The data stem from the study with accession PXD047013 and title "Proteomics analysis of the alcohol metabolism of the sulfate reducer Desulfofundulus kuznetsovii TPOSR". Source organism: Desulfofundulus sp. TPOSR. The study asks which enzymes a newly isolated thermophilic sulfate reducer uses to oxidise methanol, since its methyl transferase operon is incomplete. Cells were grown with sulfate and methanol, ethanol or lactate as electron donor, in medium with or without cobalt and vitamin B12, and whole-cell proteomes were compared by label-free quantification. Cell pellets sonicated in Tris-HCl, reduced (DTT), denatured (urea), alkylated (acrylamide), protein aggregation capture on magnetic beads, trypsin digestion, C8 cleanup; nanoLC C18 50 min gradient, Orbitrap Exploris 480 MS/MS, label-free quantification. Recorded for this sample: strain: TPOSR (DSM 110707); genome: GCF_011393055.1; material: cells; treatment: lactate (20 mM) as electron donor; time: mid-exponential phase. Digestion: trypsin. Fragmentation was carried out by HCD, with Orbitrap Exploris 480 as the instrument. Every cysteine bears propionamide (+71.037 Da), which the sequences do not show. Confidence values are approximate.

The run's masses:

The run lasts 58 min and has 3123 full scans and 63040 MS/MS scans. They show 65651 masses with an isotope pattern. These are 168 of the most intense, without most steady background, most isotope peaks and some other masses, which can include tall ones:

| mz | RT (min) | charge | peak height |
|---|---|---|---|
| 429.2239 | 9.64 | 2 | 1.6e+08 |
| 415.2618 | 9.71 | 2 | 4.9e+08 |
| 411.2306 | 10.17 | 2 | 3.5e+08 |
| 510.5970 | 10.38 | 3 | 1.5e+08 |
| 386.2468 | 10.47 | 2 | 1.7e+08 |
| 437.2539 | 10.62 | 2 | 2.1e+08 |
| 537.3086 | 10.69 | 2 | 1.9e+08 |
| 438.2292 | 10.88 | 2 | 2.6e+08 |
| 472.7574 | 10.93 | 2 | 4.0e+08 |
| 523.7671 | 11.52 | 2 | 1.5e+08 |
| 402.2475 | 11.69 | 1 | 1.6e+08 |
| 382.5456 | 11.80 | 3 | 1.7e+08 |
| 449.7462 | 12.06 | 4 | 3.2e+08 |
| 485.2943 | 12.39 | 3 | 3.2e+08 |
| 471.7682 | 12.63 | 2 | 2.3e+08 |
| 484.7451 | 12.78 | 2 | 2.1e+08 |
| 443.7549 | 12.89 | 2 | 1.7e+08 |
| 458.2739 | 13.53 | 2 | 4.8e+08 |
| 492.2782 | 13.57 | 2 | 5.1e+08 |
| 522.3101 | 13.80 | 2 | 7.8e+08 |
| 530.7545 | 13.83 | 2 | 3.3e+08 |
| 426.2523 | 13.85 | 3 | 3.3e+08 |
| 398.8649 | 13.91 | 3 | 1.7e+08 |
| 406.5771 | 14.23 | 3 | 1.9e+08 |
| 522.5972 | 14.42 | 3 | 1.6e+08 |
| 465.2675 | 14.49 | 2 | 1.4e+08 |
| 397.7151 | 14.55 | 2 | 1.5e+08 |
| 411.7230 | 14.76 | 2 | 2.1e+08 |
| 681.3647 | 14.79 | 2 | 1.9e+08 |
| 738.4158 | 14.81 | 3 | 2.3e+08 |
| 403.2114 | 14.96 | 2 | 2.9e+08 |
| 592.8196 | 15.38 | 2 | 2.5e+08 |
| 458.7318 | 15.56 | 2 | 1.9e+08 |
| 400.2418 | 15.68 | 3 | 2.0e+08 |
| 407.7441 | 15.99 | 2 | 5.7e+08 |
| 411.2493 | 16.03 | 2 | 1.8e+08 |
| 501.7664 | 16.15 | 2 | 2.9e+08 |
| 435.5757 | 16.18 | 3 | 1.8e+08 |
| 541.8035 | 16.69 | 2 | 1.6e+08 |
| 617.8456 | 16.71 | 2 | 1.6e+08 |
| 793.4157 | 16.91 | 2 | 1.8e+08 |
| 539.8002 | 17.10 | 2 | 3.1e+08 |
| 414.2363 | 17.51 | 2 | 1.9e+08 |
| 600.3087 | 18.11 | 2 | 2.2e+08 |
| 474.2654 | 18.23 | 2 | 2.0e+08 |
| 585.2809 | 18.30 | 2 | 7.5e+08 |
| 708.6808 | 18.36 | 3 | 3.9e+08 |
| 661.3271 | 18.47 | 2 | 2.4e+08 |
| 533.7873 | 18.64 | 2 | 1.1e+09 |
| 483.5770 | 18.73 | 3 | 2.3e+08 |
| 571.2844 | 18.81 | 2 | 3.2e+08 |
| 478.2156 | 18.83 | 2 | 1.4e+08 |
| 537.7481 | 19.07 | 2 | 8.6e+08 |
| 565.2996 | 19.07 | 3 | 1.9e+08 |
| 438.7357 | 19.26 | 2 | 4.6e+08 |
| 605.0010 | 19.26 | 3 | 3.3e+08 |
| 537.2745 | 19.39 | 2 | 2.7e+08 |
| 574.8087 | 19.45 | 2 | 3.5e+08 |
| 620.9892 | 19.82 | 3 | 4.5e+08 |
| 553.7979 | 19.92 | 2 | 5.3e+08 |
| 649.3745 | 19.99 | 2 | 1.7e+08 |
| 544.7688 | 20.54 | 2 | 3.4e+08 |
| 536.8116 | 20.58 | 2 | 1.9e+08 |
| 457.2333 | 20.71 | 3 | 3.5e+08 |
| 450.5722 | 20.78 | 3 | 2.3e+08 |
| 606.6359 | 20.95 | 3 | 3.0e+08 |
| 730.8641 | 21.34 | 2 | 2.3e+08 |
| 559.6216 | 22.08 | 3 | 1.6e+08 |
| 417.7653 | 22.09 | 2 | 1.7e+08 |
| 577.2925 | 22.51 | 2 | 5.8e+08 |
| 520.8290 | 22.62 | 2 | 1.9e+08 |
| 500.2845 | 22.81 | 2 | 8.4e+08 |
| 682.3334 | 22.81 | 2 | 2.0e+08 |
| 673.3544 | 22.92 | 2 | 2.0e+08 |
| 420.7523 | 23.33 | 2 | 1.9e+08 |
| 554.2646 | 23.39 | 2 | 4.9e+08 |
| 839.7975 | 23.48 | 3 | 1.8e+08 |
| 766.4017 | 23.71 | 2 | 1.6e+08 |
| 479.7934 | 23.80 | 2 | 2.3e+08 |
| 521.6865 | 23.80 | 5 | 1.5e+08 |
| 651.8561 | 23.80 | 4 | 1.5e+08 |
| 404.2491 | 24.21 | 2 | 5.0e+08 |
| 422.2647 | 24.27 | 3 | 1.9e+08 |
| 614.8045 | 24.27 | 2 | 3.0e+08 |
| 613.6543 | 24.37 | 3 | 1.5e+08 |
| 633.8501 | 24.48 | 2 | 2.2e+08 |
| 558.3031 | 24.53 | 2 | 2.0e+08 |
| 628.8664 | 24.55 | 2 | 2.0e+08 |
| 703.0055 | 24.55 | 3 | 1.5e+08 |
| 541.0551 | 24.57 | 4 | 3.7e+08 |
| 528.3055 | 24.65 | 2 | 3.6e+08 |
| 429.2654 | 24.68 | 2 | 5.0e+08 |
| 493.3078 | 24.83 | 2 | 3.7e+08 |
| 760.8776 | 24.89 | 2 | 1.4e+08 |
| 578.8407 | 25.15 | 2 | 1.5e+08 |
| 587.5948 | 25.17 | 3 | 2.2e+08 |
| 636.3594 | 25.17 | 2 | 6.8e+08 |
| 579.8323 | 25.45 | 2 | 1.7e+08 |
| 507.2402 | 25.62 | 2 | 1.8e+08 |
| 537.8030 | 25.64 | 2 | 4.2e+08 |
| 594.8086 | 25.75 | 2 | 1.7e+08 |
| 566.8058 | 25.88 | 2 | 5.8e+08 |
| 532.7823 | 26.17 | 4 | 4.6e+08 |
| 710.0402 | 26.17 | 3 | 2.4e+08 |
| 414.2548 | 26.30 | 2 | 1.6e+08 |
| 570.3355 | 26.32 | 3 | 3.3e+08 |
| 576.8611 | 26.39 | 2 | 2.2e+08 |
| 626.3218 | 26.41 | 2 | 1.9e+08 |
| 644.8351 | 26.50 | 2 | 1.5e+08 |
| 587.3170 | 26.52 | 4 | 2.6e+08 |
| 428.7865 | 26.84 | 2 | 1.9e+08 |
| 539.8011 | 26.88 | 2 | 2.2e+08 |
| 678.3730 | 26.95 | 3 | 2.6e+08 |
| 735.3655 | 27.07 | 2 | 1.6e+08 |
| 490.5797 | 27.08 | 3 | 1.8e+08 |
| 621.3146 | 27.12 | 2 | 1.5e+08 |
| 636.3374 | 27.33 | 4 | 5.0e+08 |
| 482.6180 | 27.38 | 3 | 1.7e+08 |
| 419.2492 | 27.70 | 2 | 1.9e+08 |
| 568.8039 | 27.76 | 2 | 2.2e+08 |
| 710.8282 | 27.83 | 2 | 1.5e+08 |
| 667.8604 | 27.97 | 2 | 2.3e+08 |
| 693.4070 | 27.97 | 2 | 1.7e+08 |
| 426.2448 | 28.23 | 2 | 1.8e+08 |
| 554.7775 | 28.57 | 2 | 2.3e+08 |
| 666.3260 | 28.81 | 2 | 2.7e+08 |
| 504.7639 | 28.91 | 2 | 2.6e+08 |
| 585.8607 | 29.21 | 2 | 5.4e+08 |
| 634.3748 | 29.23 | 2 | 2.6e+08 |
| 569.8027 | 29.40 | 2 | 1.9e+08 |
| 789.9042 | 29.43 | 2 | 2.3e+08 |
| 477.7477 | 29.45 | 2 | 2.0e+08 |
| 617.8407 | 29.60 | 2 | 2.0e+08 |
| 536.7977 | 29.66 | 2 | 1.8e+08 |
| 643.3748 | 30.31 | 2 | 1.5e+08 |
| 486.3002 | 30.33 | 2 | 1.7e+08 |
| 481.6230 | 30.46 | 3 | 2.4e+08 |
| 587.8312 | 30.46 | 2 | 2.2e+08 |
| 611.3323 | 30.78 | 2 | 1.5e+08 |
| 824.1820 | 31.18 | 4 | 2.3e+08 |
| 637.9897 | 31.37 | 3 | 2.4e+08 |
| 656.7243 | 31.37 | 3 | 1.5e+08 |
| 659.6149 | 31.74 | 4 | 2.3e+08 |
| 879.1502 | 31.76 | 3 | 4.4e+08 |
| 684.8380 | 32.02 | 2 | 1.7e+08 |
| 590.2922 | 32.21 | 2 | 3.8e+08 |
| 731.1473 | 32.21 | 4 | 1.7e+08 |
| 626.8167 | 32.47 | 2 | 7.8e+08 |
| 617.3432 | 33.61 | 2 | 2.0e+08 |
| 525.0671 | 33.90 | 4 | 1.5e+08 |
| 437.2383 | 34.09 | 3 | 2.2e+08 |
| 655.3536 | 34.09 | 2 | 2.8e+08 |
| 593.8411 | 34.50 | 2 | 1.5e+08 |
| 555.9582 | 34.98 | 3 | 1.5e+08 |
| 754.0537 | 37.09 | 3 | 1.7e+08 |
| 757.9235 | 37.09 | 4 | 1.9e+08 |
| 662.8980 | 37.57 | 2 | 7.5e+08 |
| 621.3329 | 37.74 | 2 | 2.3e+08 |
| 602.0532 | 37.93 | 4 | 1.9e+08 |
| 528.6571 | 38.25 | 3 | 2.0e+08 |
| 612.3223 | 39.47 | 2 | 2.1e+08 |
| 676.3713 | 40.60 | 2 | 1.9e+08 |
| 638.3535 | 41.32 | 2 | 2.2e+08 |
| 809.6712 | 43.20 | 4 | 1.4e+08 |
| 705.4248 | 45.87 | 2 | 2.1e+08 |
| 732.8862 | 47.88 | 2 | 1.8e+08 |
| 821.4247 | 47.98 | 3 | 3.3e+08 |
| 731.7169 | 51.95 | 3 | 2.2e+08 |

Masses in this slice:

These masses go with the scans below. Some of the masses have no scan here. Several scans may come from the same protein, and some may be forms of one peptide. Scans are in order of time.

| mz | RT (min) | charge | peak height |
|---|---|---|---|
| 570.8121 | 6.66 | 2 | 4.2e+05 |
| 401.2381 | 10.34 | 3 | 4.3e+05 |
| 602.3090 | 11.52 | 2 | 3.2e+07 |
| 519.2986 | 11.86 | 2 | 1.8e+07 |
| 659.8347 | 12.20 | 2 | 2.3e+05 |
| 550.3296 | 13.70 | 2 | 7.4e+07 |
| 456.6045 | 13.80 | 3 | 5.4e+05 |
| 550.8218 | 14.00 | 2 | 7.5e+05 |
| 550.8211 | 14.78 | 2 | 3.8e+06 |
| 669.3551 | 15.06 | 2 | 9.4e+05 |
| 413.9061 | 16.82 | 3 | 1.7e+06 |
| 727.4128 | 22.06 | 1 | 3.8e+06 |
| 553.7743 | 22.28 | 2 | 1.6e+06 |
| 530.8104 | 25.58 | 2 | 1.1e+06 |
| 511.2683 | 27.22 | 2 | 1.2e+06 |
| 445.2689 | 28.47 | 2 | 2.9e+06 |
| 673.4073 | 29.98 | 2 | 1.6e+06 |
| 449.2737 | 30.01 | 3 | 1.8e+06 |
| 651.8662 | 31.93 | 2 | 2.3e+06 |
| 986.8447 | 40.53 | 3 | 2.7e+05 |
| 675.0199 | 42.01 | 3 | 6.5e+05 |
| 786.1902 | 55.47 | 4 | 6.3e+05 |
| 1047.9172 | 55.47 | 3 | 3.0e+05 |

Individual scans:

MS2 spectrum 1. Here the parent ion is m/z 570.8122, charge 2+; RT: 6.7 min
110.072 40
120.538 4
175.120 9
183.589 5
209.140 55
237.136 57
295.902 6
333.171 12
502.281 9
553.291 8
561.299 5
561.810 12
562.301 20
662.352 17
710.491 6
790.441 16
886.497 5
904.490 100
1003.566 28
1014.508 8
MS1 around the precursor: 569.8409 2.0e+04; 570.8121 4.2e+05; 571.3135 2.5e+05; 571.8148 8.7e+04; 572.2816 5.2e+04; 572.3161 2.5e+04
Possible sequences:
- HVNKTESAVR [99%]
From: Peptide chain release factor 2 (prfB, A0A1M6BZA1, Desulfofundulus thermosubterraneus)
Peaks accounted for:
mz,ion
110.072,imm. H
175.120,y1+
209.140,a2+
237.136,b2+
333.171,b3-H2O+
502.281,y9++
561.299,y5+
561.810,prec-H2O++
562.301,prec-NH3++
662.352,y6+
790.441,y7+
904.490,y8+
1003.566,y9+

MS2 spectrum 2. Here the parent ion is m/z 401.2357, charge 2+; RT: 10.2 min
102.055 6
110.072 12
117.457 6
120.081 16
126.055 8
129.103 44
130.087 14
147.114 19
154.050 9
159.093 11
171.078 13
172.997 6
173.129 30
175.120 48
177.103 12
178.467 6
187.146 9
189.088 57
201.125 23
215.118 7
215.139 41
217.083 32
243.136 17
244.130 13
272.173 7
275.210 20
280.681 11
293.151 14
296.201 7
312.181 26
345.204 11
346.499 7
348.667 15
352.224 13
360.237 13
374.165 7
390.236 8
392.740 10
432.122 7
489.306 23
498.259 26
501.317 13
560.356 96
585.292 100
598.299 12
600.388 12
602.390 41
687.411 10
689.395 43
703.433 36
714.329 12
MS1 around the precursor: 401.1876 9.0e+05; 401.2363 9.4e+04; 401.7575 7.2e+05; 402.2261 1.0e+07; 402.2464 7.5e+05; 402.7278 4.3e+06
Possible sequences: no reliable match

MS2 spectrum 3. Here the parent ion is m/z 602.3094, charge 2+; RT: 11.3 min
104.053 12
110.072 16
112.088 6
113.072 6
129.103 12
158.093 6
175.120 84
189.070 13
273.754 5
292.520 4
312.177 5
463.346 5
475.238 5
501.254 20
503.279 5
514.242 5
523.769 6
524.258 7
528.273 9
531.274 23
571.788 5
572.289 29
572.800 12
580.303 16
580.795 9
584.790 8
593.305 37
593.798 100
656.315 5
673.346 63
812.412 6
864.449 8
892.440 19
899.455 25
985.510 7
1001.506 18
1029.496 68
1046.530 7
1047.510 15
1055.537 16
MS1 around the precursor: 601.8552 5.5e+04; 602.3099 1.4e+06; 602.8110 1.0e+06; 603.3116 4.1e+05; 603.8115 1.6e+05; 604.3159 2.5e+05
Possible sequences:
- MGVSRPTYHR [99%]
From: UPF0251 protein SAMN02745219_01049 (SAMN02745219_01049, A0A1M6DY21, Desulfofundulus thermosubterraneus)
Peaks accounted for:
mz,ion
104.053,imm. M
110.072,imm. H
112.088,imm. R-NH3
158.093,y1-NH3+
175.120,y1+
189.070,b2+
312.177,y2+
503.279,a5+
514.242,b5-NH3+
528.273,y9-NH3++
531.274,b5+
593.305,prec-H2O++
593.798,prec-NH3++
656.315,y5-NH3+
673.346,y5+
864.449,a8+
892.440,b8+
899.455,y7-NH3+
1001.506,a9+
1029.496,b9+
1055.537,y9-NH3+

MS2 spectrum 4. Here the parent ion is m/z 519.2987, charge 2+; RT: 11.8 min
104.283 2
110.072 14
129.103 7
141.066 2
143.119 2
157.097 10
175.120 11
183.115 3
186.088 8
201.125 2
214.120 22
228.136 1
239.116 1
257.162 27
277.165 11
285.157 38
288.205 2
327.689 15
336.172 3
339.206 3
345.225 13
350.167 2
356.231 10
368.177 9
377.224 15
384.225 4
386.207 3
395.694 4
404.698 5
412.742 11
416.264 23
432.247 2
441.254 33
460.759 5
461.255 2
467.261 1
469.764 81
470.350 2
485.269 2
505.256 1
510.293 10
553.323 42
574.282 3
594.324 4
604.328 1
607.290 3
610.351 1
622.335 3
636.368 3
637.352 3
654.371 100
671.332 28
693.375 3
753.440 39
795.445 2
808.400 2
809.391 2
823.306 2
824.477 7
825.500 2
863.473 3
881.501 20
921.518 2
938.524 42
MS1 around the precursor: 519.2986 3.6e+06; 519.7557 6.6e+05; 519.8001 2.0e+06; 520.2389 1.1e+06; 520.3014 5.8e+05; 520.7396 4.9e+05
Possible sequences:
- VGGAVTHAGLR [99%]
From: Flavodoxin family protein (GFC01_00905, A0A6N7ILK0, Desulfofundulus thermobenzoicus)
Peaks accounted for:
mz,ion
110.072,imm. H
129.103,a2+
157.097,b2+
175.120,y1+
183.115,internal VT-H2O
186.088,internal GGA
201.125,internal VT
214.120,b3+
228.136,internal GAV
239.116,internal TH
257.162,a4+
277.165,y5++
285.157,b4+
288.205,y2+
327.689,y6++
345.225,y3+
356.231,a5+
377.224,y7++
384.225,b5+
412.742,y8++
416.264,y4+
432.247,b10++
441.254,y9++
460.759,y10-H2O++
461.255,y10-NH3++
467.261,b6-H2O+
469.764,y10++
485.269,b6+
510.293,prec-H2O++
553.323,y5+
604.328,b7-H2O+
622.335,b7+
654.371,y6+
693.375,b8+
753.440,y7+
824.477,y8+
863.473,b10+
881.501,y9+
938.524,y10+

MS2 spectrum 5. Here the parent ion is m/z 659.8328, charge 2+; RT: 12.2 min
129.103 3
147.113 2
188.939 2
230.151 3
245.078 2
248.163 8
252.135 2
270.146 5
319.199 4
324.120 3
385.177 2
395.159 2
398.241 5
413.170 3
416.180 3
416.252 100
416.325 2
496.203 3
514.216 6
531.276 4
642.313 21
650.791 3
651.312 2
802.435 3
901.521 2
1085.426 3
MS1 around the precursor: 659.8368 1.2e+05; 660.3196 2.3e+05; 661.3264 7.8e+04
Possible sequences: not identified

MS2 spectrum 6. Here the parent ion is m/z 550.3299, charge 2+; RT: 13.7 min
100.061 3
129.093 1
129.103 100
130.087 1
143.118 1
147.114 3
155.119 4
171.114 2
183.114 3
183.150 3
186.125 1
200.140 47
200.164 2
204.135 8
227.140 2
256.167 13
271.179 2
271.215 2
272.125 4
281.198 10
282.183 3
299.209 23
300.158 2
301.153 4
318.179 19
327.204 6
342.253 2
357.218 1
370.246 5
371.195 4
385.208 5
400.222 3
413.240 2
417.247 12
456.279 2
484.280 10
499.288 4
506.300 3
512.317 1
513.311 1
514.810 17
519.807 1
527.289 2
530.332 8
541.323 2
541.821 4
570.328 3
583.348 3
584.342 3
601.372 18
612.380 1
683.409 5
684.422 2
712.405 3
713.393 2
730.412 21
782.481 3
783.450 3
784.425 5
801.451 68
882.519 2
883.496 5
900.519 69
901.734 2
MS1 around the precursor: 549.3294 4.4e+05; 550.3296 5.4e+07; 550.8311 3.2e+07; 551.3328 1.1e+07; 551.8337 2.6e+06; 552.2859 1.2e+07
Possible sequences:
- AKVAEALVNGK [99%]
From: UPF0251 protein SAMN02745219_01049 (SAMN02745219_01049, A0A1M6DY21, Desulfofundulus thermosubterraneus)
Peaks accounted for:
mz,ion
129.103,y1-H2O+
130.087,y1-NH3+
143.118,internal VA-CO
147.114,y1+
171.114,internal VA
183.114,b2-NH3+
186.125,y2-H2O+
200.140,b2+
204.135,y2+
271.215,a3+
272.125,internal AEA
281.198,b3-H2O+
282.183,b3-NH3+
299.209,b3+
300.158,internal VAE
301.153,y3-NH3+
318.179,y3+
327.204,internal LVN
342.253,a4+
370.246,b4+
371.195,internal VAEA
385.208,internal AEAL
400.222,y4-NH3+
413.240,internal EALV
417.247,y4+
499.288,b5+
506.300,y10-NH3++
514.810,y10++
530.332,y5+
541.323,prec-H2O++
541.821,prec-NH3++
570.328,b6+
584.342,y6-NH3+
601.372,y6+
683.409,b7+
712.405,y7-H2O+
713.393,y7-NH3+
730.412,y7+
782.481,b8+
784.425,y8-NH3+
801.451,y8+
883.496,y9-NH3+
900.519,y9+

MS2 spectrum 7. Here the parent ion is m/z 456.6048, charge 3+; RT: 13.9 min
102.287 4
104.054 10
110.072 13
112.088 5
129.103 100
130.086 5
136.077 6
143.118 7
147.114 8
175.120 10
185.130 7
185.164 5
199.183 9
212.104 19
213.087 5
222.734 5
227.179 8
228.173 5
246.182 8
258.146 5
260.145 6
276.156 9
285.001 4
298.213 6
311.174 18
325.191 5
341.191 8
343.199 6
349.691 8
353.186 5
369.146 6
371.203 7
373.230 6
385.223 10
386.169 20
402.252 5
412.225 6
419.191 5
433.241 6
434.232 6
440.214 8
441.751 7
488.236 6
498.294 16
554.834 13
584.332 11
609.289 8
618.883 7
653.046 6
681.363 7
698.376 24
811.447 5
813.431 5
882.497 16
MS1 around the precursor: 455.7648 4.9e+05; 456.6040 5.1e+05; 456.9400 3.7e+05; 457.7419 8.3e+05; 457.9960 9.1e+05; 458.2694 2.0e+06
Possible sequences:
- MKILAINGSHRK [99%]
From: Flavodoxin family protein (GFC01_00905, A0A6N7ILK0, Desulfofundulus thermobenzoicus)
Peaks accounted for:
mz,ion
104.054,imm. M
110.072,imm. H
112.088,imm. R-NH3
129.103,y1-H2O+
130.086,y1-NH3+
147.114,y1+
260.145,b2+
298.213,internal ILA
349.691,y6++
373.230,b3+
433.241,y8-NH3++
441.751,y8++
498.294,y9++
554.834,y10++
584.332,y5+
618.883,y11++
698.376,y6+
811.447,y7+
882.497,y8+

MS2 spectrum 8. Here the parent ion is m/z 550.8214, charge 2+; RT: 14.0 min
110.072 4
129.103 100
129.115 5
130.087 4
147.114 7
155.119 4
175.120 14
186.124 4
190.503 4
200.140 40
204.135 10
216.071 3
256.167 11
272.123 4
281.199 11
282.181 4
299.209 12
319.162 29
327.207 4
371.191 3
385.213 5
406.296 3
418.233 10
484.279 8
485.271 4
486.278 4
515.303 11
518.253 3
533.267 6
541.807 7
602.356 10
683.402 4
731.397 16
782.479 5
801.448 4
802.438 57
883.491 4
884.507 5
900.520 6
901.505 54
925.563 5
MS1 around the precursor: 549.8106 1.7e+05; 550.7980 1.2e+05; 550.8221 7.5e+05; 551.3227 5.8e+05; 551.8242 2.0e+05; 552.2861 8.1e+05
Relative to scan 6, the neutral mass is about 0.98 Da heavier. Recurring here: that scan's b2+, b3+, b8+, y1+ and y2+. Moved by the same mass: that scan's y3+ to 319.162, y4+ to 418.233, y6+ to 602.356, y7+ to 731.397, y8+ to 802.438.
Possible sequences:
- AKVAEALVN[Deamidated]GK [99%]
From: UPF0251 protein SAMN02745219_01049 (SAMN02745219_01049, A0A1M6DY21, Desulfofundulus thermosubterraneus)
Peaks accounted for:
mz,ion
129.103,y1-H2O+
130.087,y1-NH3+
147.114,y1+
186.124,y2-H2O+
200.140,b2+
204.135,y2+
272.123,internal AEA
281.199,b3-H2O+
282.181,b3-NH3+
299.209,b3+
319.162,y3+
385.213,internal AEAL
418.233,y4+
515.303,y10++
602.356,y6+
731.397,y7+
782.479,b8+
802.438,y8+
883.491,y9-H2O+
901.505,y9+

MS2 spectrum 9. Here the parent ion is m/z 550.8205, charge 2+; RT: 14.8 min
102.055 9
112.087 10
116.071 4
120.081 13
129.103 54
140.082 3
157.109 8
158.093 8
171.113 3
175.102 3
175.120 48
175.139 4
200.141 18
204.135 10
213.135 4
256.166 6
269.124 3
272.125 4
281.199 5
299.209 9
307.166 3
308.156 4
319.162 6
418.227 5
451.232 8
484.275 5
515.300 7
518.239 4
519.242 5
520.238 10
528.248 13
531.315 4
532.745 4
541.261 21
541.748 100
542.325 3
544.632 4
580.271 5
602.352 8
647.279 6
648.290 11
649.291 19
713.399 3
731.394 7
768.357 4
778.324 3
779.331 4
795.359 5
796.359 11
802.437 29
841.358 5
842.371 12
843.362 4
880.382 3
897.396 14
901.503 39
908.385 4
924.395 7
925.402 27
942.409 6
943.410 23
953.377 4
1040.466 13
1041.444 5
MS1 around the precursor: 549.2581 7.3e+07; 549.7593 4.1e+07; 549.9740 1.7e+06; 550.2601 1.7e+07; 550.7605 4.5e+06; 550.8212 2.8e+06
Same precursor as scan 8. The peaks in common include scan 8's y2+, y3+, y4+, y6+, y7+, y8+, y9+ and y10++.
Possible sequences:
- AKVAEALVN[Deamidated]GK [99%]
From: UPF0251 protein SAMN02745219_01049 (SAMN02745219_01049, A0A1M6DY21, Desulfofundulus thermosubterraneus)
Peaks accounted for:
mz,ion
102.055,imm. E
129.103,y1-H2O+
200.141,b2+
204.135,y2+
272.125,internal AEA
281.199,b3-H2O+
299.209,b3+
319.162,y3+
418.227,y4+
515.300,y10++
531.315,y5+
602.352,y6+
731.394,y7+
802.437,y8+
901.503,y9+

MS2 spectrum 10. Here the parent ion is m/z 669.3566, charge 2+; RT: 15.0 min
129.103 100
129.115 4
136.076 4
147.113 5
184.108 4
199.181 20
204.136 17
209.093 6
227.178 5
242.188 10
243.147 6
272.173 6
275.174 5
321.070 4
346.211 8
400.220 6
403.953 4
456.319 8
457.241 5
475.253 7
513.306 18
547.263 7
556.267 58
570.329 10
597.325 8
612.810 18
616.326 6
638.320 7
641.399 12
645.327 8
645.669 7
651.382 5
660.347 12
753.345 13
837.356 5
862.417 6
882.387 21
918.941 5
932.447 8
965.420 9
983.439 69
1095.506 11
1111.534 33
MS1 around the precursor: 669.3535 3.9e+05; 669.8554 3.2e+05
Possible sequences:
- LLKTEDYEAAGK [99%]
From: Acetoin utilization deacetylase AcuC (SAMN02745219_02675, A0A1M6JR17, Desulfofundulus thermosubterraneus)
Peaks accounted for:
mz,ion
129.103,y1-H2O+
136.076,imm. Y
147.113,y1+
199.181,a2+
204.136,y2+
227.178,b2+
242.188,internal LK
275.174,y3+
346.211,y4+
456.319,b4+
457.241,y5-H2O+
475.253,y5+
547.263,y10-H2O++
556.267,y10++
612.810,y11++
638.320,y6+
660.347,prec-H2O++
753.345,y7+
882.387,y8+
965.420,y9-H2O+
983.439,y9+
1111.534,y10+

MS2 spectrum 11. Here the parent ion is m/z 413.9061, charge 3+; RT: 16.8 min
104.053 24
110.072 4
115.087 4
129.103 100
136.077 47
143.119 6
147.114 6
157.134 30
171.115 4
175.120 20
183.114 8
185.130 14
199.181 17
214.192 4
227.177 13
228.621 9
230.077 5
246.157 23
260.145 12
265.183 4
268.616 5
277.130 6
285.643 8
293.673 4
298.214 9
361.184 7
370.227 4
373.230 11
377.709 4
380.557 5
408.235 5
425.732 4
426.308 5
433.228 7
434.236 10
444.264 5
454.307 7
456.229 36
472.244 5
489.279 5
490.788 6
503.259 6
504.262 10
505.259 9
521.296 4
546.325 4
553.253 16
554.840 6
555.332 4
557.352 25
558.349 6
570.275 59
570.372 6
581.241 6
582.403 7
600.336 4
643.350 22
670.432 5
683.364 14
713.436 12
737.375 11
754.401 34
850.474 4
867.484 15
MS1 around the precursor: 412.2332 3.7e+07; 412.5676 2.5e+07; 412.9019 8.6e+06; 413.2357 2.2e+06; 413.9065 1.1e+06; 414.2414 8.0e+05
Against scan 7, this peptide measures about 128.10 Da lighter. Shared peaks include scan 7's b2+ and b3+. Shifted by that mass, divided by the ion's charge: that scan's y5+ to 456.229 (y4+ here), y6+ to 570.275 (y5+ here), y6++ to 285.643 (y5++ here), y7+ to 683.364 (y6+ here), y8+ to 754.401 (y7+ here).
Possible sequences:
- MKILAINGSHR [99%]
From: Flavodoxin family protein (GFC01_00905, A0A6N7ILK0, Desulfofundulus thermobenzoicus)
Peaks accounted for:
mz,ion
104.053,imm. M
110.072,imm. H
157.134,internal LA-CO
175.120,y1+
185.130,internal LA
199.181,internal IL-CO
227.177,internal IL
228.621,y4++
260.145,b2+
277.130,y5-NH3++
285.643,y5++
298.214,internal ILA
370.227,y10+++
373.230,b3+
377.709,y7++
408.235,prec-NH3+++
425.732,y8-NH3++
426.308,internal KILA
456.229,y4+
490.788,y9++
546.325,y10-NH3++
553.253,y5-NH3+
554.840,y10++
557.352,b5+
570.275,y5+
670.432,b6+
683.364,y6+
737.375,y7-NH3+
754.401,y7+
867.484,y8+

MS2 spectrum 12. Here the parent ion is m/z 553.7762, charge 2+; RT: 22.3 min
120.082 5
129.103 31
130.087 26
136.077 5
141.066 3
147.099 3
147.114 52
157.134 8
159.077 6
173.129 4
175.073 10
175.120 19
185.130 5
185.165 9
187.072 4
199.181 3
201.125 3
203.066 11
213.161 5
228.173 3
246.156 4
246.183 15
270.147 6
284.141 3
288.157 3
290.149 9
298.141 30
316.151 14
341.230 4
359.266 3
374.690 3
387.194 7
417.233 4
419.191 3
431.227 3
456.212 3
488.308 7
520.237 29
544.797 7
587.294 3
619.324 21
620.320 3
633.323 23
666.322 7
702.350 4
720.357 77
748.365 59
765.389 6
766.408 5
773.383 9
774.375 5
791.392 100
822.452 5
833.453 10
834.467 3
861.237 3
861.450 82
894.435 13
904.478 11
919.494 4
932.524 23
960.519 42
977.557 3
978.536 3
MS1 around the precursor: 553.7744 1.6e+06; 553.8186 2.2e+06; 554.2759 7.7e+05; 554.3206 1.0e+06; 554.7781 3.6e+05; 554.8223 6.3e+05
Possible sequences:
- DSIASITEDR [90%]
From: L-lactate permease (SAMN02745219_00334, A0A1M6B7A5, Desulfofundulus thermosubterraneus)
Peaks accounted for:
mz,ion
141.066,internal AS-H2O
159.077,internal AS
173.129,internal SI-CO
175.073,a2+
175.120,y1+
201.125,internal SI
203.066,b2+
288.157,a3+
290.149,y2+
298.141,b3-H2O+
316.151,b3+
387.194,b4+
419.191,y3+
456.212,b5-H2O+
520.237,y4+
633.323,y5+
702.350,y6-H2O+
720.357,y6+
773.383,y7-H2O+
774.375,y7-NH3+
791.392,y7+
904.478,y8+
Probable second peptide in the scan: ALRYDELVK [z=2] - y1+ 147.114, b2+ 185.130, y2+ 246.183, b3+ 341.230, y3+ 359.266, y4+ 488.308, b5+ 619.324, b6+ 748.365, b7+ 861.450, b8+ 960.519

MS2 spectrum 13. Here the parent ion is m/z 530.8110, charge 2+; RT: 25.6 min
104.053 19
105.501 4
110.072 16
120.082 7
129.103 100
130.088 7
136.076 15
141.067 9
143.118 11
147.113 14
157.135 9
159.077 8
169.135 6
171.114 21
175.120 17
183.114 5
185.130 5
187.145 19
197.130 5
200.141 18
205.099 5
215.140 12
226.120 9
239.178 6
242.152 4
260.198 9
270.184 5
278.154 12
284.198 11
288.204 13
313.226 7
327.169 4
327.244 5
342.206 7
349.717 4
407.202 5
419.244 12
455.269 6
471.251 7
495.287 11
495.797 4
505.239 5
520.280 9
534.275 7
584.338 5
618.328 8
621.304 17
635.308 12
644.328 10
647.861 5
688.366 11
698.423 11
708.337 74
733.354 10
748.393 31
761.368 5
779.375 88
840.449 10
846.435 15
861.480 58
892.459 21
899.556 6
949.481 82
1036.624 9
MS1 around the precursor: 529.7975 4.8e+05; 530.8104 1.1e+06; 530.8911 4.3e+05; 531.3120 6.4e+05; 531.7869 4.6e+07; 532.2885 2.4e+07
Possible sequences:
- AKLLDLEMK [99%]
From: Peptide chain release factor 2 (prfB, A0A1M6BZA1, Desulfofundulus thermosubterraneus)
Peaks accounted for:
mz,ion
104.053,imm. M
129.103,y1-H2O+
130.088,y1-NH3+
147.113,y1+
183.114,b2-NH3+
200.141,b2+
278.154,y2+
313.226,b3+
342.206,internal LLD
407.202,y3+
495.287,y8++
520.280,y4+
635.308,y5+
748.393,y6+
861.480,y7+

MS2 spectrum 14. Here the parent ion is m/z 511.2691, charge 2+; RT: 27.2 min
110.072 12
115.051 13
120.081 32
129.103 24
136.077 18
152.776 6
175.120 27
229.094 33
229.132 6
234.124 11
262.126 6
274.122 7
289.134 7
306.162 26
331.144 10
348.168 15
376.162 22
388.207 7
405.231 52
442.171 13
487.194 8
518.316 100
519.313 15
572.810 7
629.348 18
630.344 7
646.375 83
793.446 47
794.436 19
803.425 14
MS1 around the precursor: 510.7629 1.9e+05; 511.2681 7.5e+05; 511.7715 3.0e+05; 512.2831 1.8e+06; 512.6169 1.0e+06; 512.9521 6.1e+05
Possible sequences:
- GGNFQLVMR [99%]
From: UPF0251 protein SAMN02745219_01049 (SAMN02745219_01049, A0A1M6DY21, Desulfofundulus thermosubterraneus)
Peaks accounted for:
mz,ion
115.051,b2+
120.081,imm. F
175.120,y1+
229.094,b3+
289.134,y2-NH3+
306.162,y2+
348.168,a4+
376.162,b4+
388.207,y3-NH3+
405.231,y3+
487.194,b5-NH3+
518.316,y4+
629.348,y5-NH3+
646.375,y5+
793.446,y6+

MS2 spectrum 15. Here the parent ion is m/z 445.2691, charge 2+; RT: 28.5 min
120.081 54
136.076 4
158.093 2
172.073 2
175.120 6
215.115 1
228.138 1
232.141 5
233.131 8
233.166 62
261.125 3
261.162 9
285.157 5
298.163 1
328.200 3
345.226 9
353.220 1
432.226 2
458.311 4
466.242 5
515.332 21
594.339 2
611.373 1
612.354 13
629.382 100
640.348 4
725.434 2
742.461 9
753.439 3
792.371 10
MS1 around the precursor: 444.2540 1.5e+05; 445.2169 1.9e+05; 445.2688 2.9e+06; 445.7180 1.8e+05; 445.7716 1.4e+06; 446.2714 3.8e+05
Possible sequences:
- FINGILGR [99%]
From: Transcription antitermination protein NusB (nusB, A0A1M6I593, Desulfofundulus thermosubterraneus)
Peaks accounted for:
mz,ion
120.081,imm. F
158.093,y1-NH3+
172.073,internal NG
175.120,y1+
215.115,y2-NH3+
232.141,y2+
233.166,a2+
261.162,b2+
285.157,internal ING
328.200,y3-NH3+
345.226,y3+
432.226,b4+
458.311,y4+
515.332,y5+
612.354,y6-NH3+
629.382,y6+
725.434,y7-NH3+
742.461,y7+

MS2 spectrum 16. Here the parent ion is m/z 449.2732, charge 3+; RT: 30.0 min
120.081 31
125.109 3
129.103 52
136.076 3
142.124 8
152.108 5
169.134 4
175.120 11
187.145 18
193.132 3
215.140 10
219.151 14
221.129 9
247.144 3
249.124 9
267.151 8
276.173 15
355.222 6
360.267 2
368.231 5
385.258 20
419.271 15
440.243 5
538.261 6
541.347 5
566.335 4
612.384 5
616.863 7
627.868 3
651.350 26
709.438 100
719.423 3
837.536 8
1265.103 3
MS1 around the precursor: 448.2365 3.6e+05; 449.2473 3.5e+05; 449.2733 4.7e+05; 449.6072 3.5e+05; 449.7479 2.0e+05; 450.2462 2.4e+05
Possible sequences:
- LTFFKPAGVPLR [99%]
From: UPF0251 protein SAMN02745219_01049 (SAMN02745219_01049, A0A1M6DY21, Desulfofundulus thermosubterraneus)
Peaks accounted for:
mz,ion
120.081,imm. F
175.120,y1+
187.145,a2+
193.132,y3++
215.140,b2+
221.129,internal TF-CO
249.124,internal TF
276.173,internal FK
355.222,y7++
368.231,y3-NH3+
385.258,y3+
419.271,y8++
541.347,y5+
566.335,y10++
612.384,y6+
616.863,y11++
709.438,y7+
837.536,y8+

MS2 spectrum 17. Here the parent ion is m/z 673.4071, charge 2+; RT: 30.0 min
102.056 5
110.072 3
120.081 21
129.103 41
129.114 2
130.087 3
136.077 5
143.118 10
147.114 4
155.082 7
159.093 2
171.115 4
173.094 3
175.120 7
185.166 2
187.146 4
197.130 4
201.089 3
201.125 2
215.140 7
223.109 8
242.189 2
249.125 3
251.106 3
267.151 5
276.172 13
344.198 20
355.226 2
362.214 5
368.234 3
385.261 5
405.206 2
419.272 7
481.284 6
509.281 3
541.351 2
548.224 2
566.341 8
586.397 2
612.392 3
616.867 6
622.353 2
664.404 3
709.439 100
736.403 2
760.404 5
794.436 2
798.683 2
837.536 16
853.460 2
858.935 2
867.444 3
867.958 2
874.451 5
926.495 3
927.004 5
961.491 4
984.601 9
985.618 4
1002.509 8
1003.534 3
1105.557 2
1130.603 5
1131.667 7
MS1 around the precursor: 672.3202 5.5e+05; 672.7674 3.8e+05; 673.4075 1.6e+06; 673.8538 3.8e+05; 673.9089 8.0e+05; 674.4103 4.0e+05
Same neutral mass as scan 16, in a different charge state and at about the same time. The peaks in common include that scan's y5+, y6+, y7+, y7++, y8+, y8++, y10++ and y11++.
Possible sequences:
- LTFFKPAGVPLR [99%]
From: UPF0251 protein SAMN02745219_01049 (SAMN02745219_01049, A0A1M6DY21, Desulfofundulus thermosubterraneus)
Peaks accounted for:
mz,ion
120.081,imm. F
129.114,imm. R
175.120,y1+
187.146,a2+
197.130,b2-H2O+
215.140,b2+
249.125,internal TF
276.172,internal FK
344.198,b3-H2O+
355.226,y7++
362.214,b3+
368.234,y3-NH3+
385.261,y3+
419.272,y8++
481.284,b9++
509.281,b4+
541.351,y5+
566.341,y10++
612.392,y6+
616.867,y11++
664.404,prec-H2O++
709.439,y7+
837.536,y8+
984.601,y9+
1131.667,y10+

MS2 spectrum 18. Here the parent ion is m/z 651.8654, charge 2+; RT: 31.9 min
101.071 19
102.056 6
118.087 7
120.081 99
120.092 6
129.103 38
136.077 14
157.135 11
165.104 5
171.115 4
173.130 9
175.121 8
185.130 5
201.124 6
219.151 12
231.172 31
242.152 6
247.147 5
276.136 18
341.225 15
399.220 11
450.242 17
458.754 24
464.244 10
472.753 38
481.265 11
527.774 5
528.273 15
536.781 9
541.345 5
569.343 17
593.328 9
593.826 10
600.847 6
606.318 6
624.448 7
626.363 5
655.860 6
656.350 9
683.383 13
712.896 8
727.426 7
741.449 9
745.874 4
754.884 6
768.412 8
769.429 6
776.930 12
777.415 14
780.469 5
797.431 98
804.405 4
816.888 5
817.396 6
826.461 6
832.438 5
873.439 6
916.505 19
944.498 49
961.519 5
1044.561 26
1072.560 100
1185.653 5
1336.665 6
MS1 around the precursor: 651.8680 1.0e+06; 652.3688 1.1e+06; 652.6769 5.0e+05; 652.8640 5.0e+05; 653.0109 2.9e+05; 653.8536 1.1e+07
Possible sequences:
- AIRVEGGNFQLV [99%]
From: UPF0251 protein SAMN02745219_01049 (SAMN02745219_01049, A0A1M6DY21, Desulfofundulus thermosubterraneus)
Peaks accounted for:
mz,ion
101.071,imm. Q
102.056,imm. E
118.087,y1+
120.081,imm. F
157.135,a2+
185.130,b2+
231.172,y2+
242.152,internal QL
276.136,internal FQ
399.220,b8++
464.244,b9-NH3++
472.753,b9++
527.774,b10-H2O++
528.273,b10-NH3++
536.781,b10++
541.345,a5+
569.343,b5+
593.328,b11++
593.826,b11++ M+1
626.363,b6+
683.383,b7+
797.431,b8+
916.505,a9+
944.498,b9+
1044.561,a10+
1072.560,b10+
1185.653,b11+

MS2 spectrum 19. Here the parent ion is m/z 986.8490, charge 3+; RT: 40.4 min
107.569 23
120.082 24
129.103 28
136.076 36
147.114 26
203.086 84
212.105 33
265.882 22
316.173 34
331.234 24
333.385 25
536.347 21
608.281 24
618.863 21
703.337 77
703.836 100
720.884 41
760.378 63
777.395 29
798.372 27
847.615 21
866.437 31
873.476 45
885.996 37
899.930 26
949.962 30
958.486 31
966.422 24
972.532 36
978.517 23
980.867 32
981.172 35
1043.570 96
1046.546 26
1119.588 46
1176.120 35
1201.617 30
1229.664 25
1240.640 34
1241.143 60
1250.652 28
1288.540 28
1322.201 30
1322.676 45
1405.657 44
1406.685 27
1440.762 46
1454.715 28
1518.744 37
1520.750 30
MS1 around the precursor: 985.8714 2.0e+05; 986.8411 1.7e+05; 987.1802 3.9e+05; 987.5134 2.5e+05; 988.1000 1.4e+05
Possible sequences:
- MALYEIFHREDIPNSVAVNEAVELAK [99%]
From: Transcription antitermination protein NusB (nusB, A0A1M6I593, Desulfofundulus thermosubterraneus)
Peaks accounted for:
mz,ion
120.082,imm. F
129.103,y1-H2O+
136.076,imm. Y
147.114,y1+
203.086,b2+
212.105,internal PN
316.173,b3+
331.234,y3+
608.281,b5+
703.337,b11++
703.836,b11++ M+1
720.884,y14++
873.476,y8+
899.930,b15-H2O++
949.962,b16-NH3++
958.486,b16++
972.532,y9+
981.172,prec-NH3+++
1043.570,y10+
1119.588,y20++
1176.120,y21++
1229.664,y12+
1240.640,y22++
1241.143,y22++ M+1
1405.657,b11+
1406.685,b25++
1440.762,y14+
1518.744,b12+

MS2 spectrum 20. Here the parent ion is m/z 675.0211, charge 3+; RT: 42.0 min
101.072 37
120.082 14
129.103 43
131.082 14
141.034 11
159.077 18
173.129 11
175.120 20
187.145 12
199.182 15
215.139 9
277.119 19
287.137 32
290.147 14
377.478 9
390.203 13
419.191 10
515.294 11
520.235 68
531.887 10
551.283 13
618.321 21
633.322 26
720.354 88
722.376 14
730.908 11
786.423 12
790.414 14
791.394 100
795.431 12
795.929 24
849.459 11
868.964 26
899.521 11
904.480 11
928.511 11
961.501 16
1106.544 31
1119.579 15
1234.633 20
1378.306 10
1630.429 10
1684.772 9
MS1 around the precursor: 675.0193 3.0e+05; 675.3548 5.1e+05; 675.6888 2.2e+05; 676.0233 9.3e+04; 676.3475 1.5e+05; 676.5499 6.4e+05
Compared with scan 12, this peptide measures about 916.50 Da heavier. The peaks in common include scan 12's y1+, y2+, y3+, y4+, y5+, y6+, y7+ and y8+. Moved by the same mass: scan 12's b2+ to 1119.579 (b10+ here).
Possible sequences:
- TGQFEIIKDSIASITEDR [99%]
From: L-lactate permease (SAMN02745219_00334, A0A1M6B7A5, Desulfofundulus thermosubterraneus)
Peaks accounted for:
mz,ion
101.072,imm. Q
120.082,imm. F
131.082,a2+
159.077,b2+
175.120,y1+
187.145,internal IT-CO
215.139,internal IT
277.119,internal FE
287.137,b3+
290.147,y2+
390.203,internal FEI
419.191,y3+
520.235,y4+
551.283,b10-H2O++
633.322,y5+
720.354,y6+
730.908,y13++
786.423,y14-H2O++
791.394,y7+
795.431,y14++
868.964,y15++
904.480,y8+
961.501,y17++
1106.544,y10+
1119.579,b10+
1234.633,y11+

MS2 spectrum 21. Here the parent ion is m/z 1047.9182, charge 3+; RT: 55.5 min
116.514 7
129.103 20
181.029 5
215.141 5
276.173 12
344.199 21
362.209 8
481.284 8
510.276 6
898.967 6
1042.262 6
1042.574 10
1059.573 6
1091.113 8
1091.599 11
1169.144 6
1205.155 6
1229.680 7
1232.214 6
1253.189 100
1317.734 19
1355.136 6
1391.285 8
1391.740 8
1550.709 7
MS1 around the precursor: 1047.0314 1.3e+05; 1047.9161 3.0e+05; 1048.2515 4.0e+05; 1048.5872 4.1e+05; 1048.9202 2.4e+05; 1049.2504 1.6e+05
Against scan 17, the neutral mass is about 1795.93 Da heavier. Recurring here: that scan's b2+, b3+ and b9++. Moved by the same mass, divided by the ion's charge: that scan's y7++ to 1253.189 (y23++ here).
Possible sequences:
- LTFFKPAGVPLRDLEEVGLTVEELEAIR [90%]
From: UPF0251 protein SAMN02745219_01049 (SAMN02745219_01049, A0A1M6DY21, Desulfofundulus thermosubterraneus)
Peaks accounted for:
mz,ion
215.141,b2+
276.173,internal FK
344.199,b3-H2O+
362.209,b3+
481.284,b9++
898.967,y16-H2O++
1042.574,y18++
1059.573,y9+
1091.113,y19++
1169.144,y21++
1229.680,y11+
1253.189,y23++

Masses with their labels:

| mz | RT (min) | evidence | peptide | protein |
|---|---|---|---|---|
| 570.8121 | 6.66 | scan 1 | HVNKTESAVR | prfB |
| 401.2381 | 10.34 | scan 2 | no label | - |
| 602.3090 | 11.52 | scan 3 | MGVSRPTYHR | UPF0251 protein SAMN02745219_01049 (A0A1M6DY21) |
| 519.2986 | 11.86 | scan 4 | VGGAVTHAGLR | Flavodoxin family protein (A0A6N7ILK0) |
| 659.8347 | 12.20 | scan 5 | no label | - |
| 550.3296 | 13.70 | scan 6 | AKVAEALVNGK | UPF0251 protein SAMN02745219_01049 (A0A1M6DY21) |
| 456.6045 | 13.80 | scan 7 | MKILAINGSHRK | Flavodoxin family protein (A0A6N7ILK0) |
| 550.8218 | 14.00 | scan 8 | AKVAEALVN[Deamidated]GK | UPF0251 protein SAMN02745219_01049 (A0A1M6DY21) |
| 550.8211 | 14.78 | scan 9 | AKVAEALVN[Deamidated]GK | UPF0251 protein SAMN02745219_01049 (A0A1M6DY21) |
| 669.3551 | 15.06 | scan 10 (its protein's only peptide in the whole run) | LLKTEDYEAAGK | Acetoin utilization deacetylase AcuC (A0A1M6JR17) (rests on one peptide) |
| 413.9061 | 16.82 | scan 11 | MKILAINGSHR | Flavodoxin family protein (A0A6N7ILK0) |
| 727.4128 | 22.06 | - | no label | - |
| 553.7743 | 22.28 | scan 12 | DSIASITEDR | L-lactate permease (A0A1M6B7A5) |
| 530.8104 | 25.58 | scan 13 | AKLLDLEMK | prfB |
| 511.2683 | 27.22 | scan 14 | GGNFQLVMR | UPF0251 protein SAMN02745219_01049 (A0A1M6DY21) |
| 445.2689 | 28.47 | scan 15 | FINGILGR | nusB |
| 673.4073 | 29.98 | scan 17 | LTFFKPAGVPLR | UPF0251 protein SAMN02745219_01049 (A0A1M6DY21) |
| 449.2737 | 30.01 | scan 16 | LTFFKPAGVPLR | UPF0251 protein SAMN02745219_01049 (A0A1M6DY21) |
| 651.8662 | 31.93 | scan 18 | AIRVEGGNFQLV | UPF0251 protein SAMN02745219_01049 (A0A1M6DY21) |
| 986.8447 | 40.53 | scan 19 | MALYEIFHREDIPNSVAVNEAVELAK | nusB |
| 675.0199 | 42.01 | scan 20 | TGQFEIIKDSIASITEDR | L-lactate permease (A0A1M6B7A5) |
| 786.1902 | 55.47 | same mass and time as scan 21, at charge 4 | LTFFKPAGVPLRDLEEVGLTVEELEAIR | UPF0251 protein SAMN02745219_01049 (A0A1M6DY21) |
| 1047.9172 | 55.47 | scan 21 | LTFFKPAGVPLRDLEEVGLTVEELEAIR | UPF0251 protein SAMN02745219_01049 (A0A1M6DY21) |

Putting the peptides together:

- Scans 1 and 13: 2 peptides of Peptide chain release factor 2 (prfB, A0A1M6BZA1, Desulfofundulus thermosubterraneus). These scans cover residues 213-222 and 253-261 of its 328 residues.
- Scans 3, 6, 8, 9, 14, 16, 17, 18 and 21: 6 peptides of UPF0251 protein SAMN02745219_01049 (SAMN02745219_01049, A0A1M6DY21, Desulfofundulus thermosubterraneus). These scans cover residues 16-43, 59-68 and 75-99 of its 161 residues.
- Scans 4, 7 and 11: 3 peptides of Flavodoxin family protein (GFC01_00905, A0A6N7ILK0, Desulfofundulus thermobenzoicus). These scans cover residues 1-12 and 115-125 of its 208 residues.
- Scans 12 and 20: 2 peptides of L-lactate permease (SAMN02745219_00334, A0A1M6B7A5, Desulfofundulus thermosubterraneus). These scans cover residues 96-113 of its 586 residues.
- Scans 15 and 19: 2 peptides of Transcription antitermination protein NusB (nusB, A0A1M6I593, Desulfofundulus thermosubterraneus). These scans cover residues 106-131 and 141-148 of its 164 residues.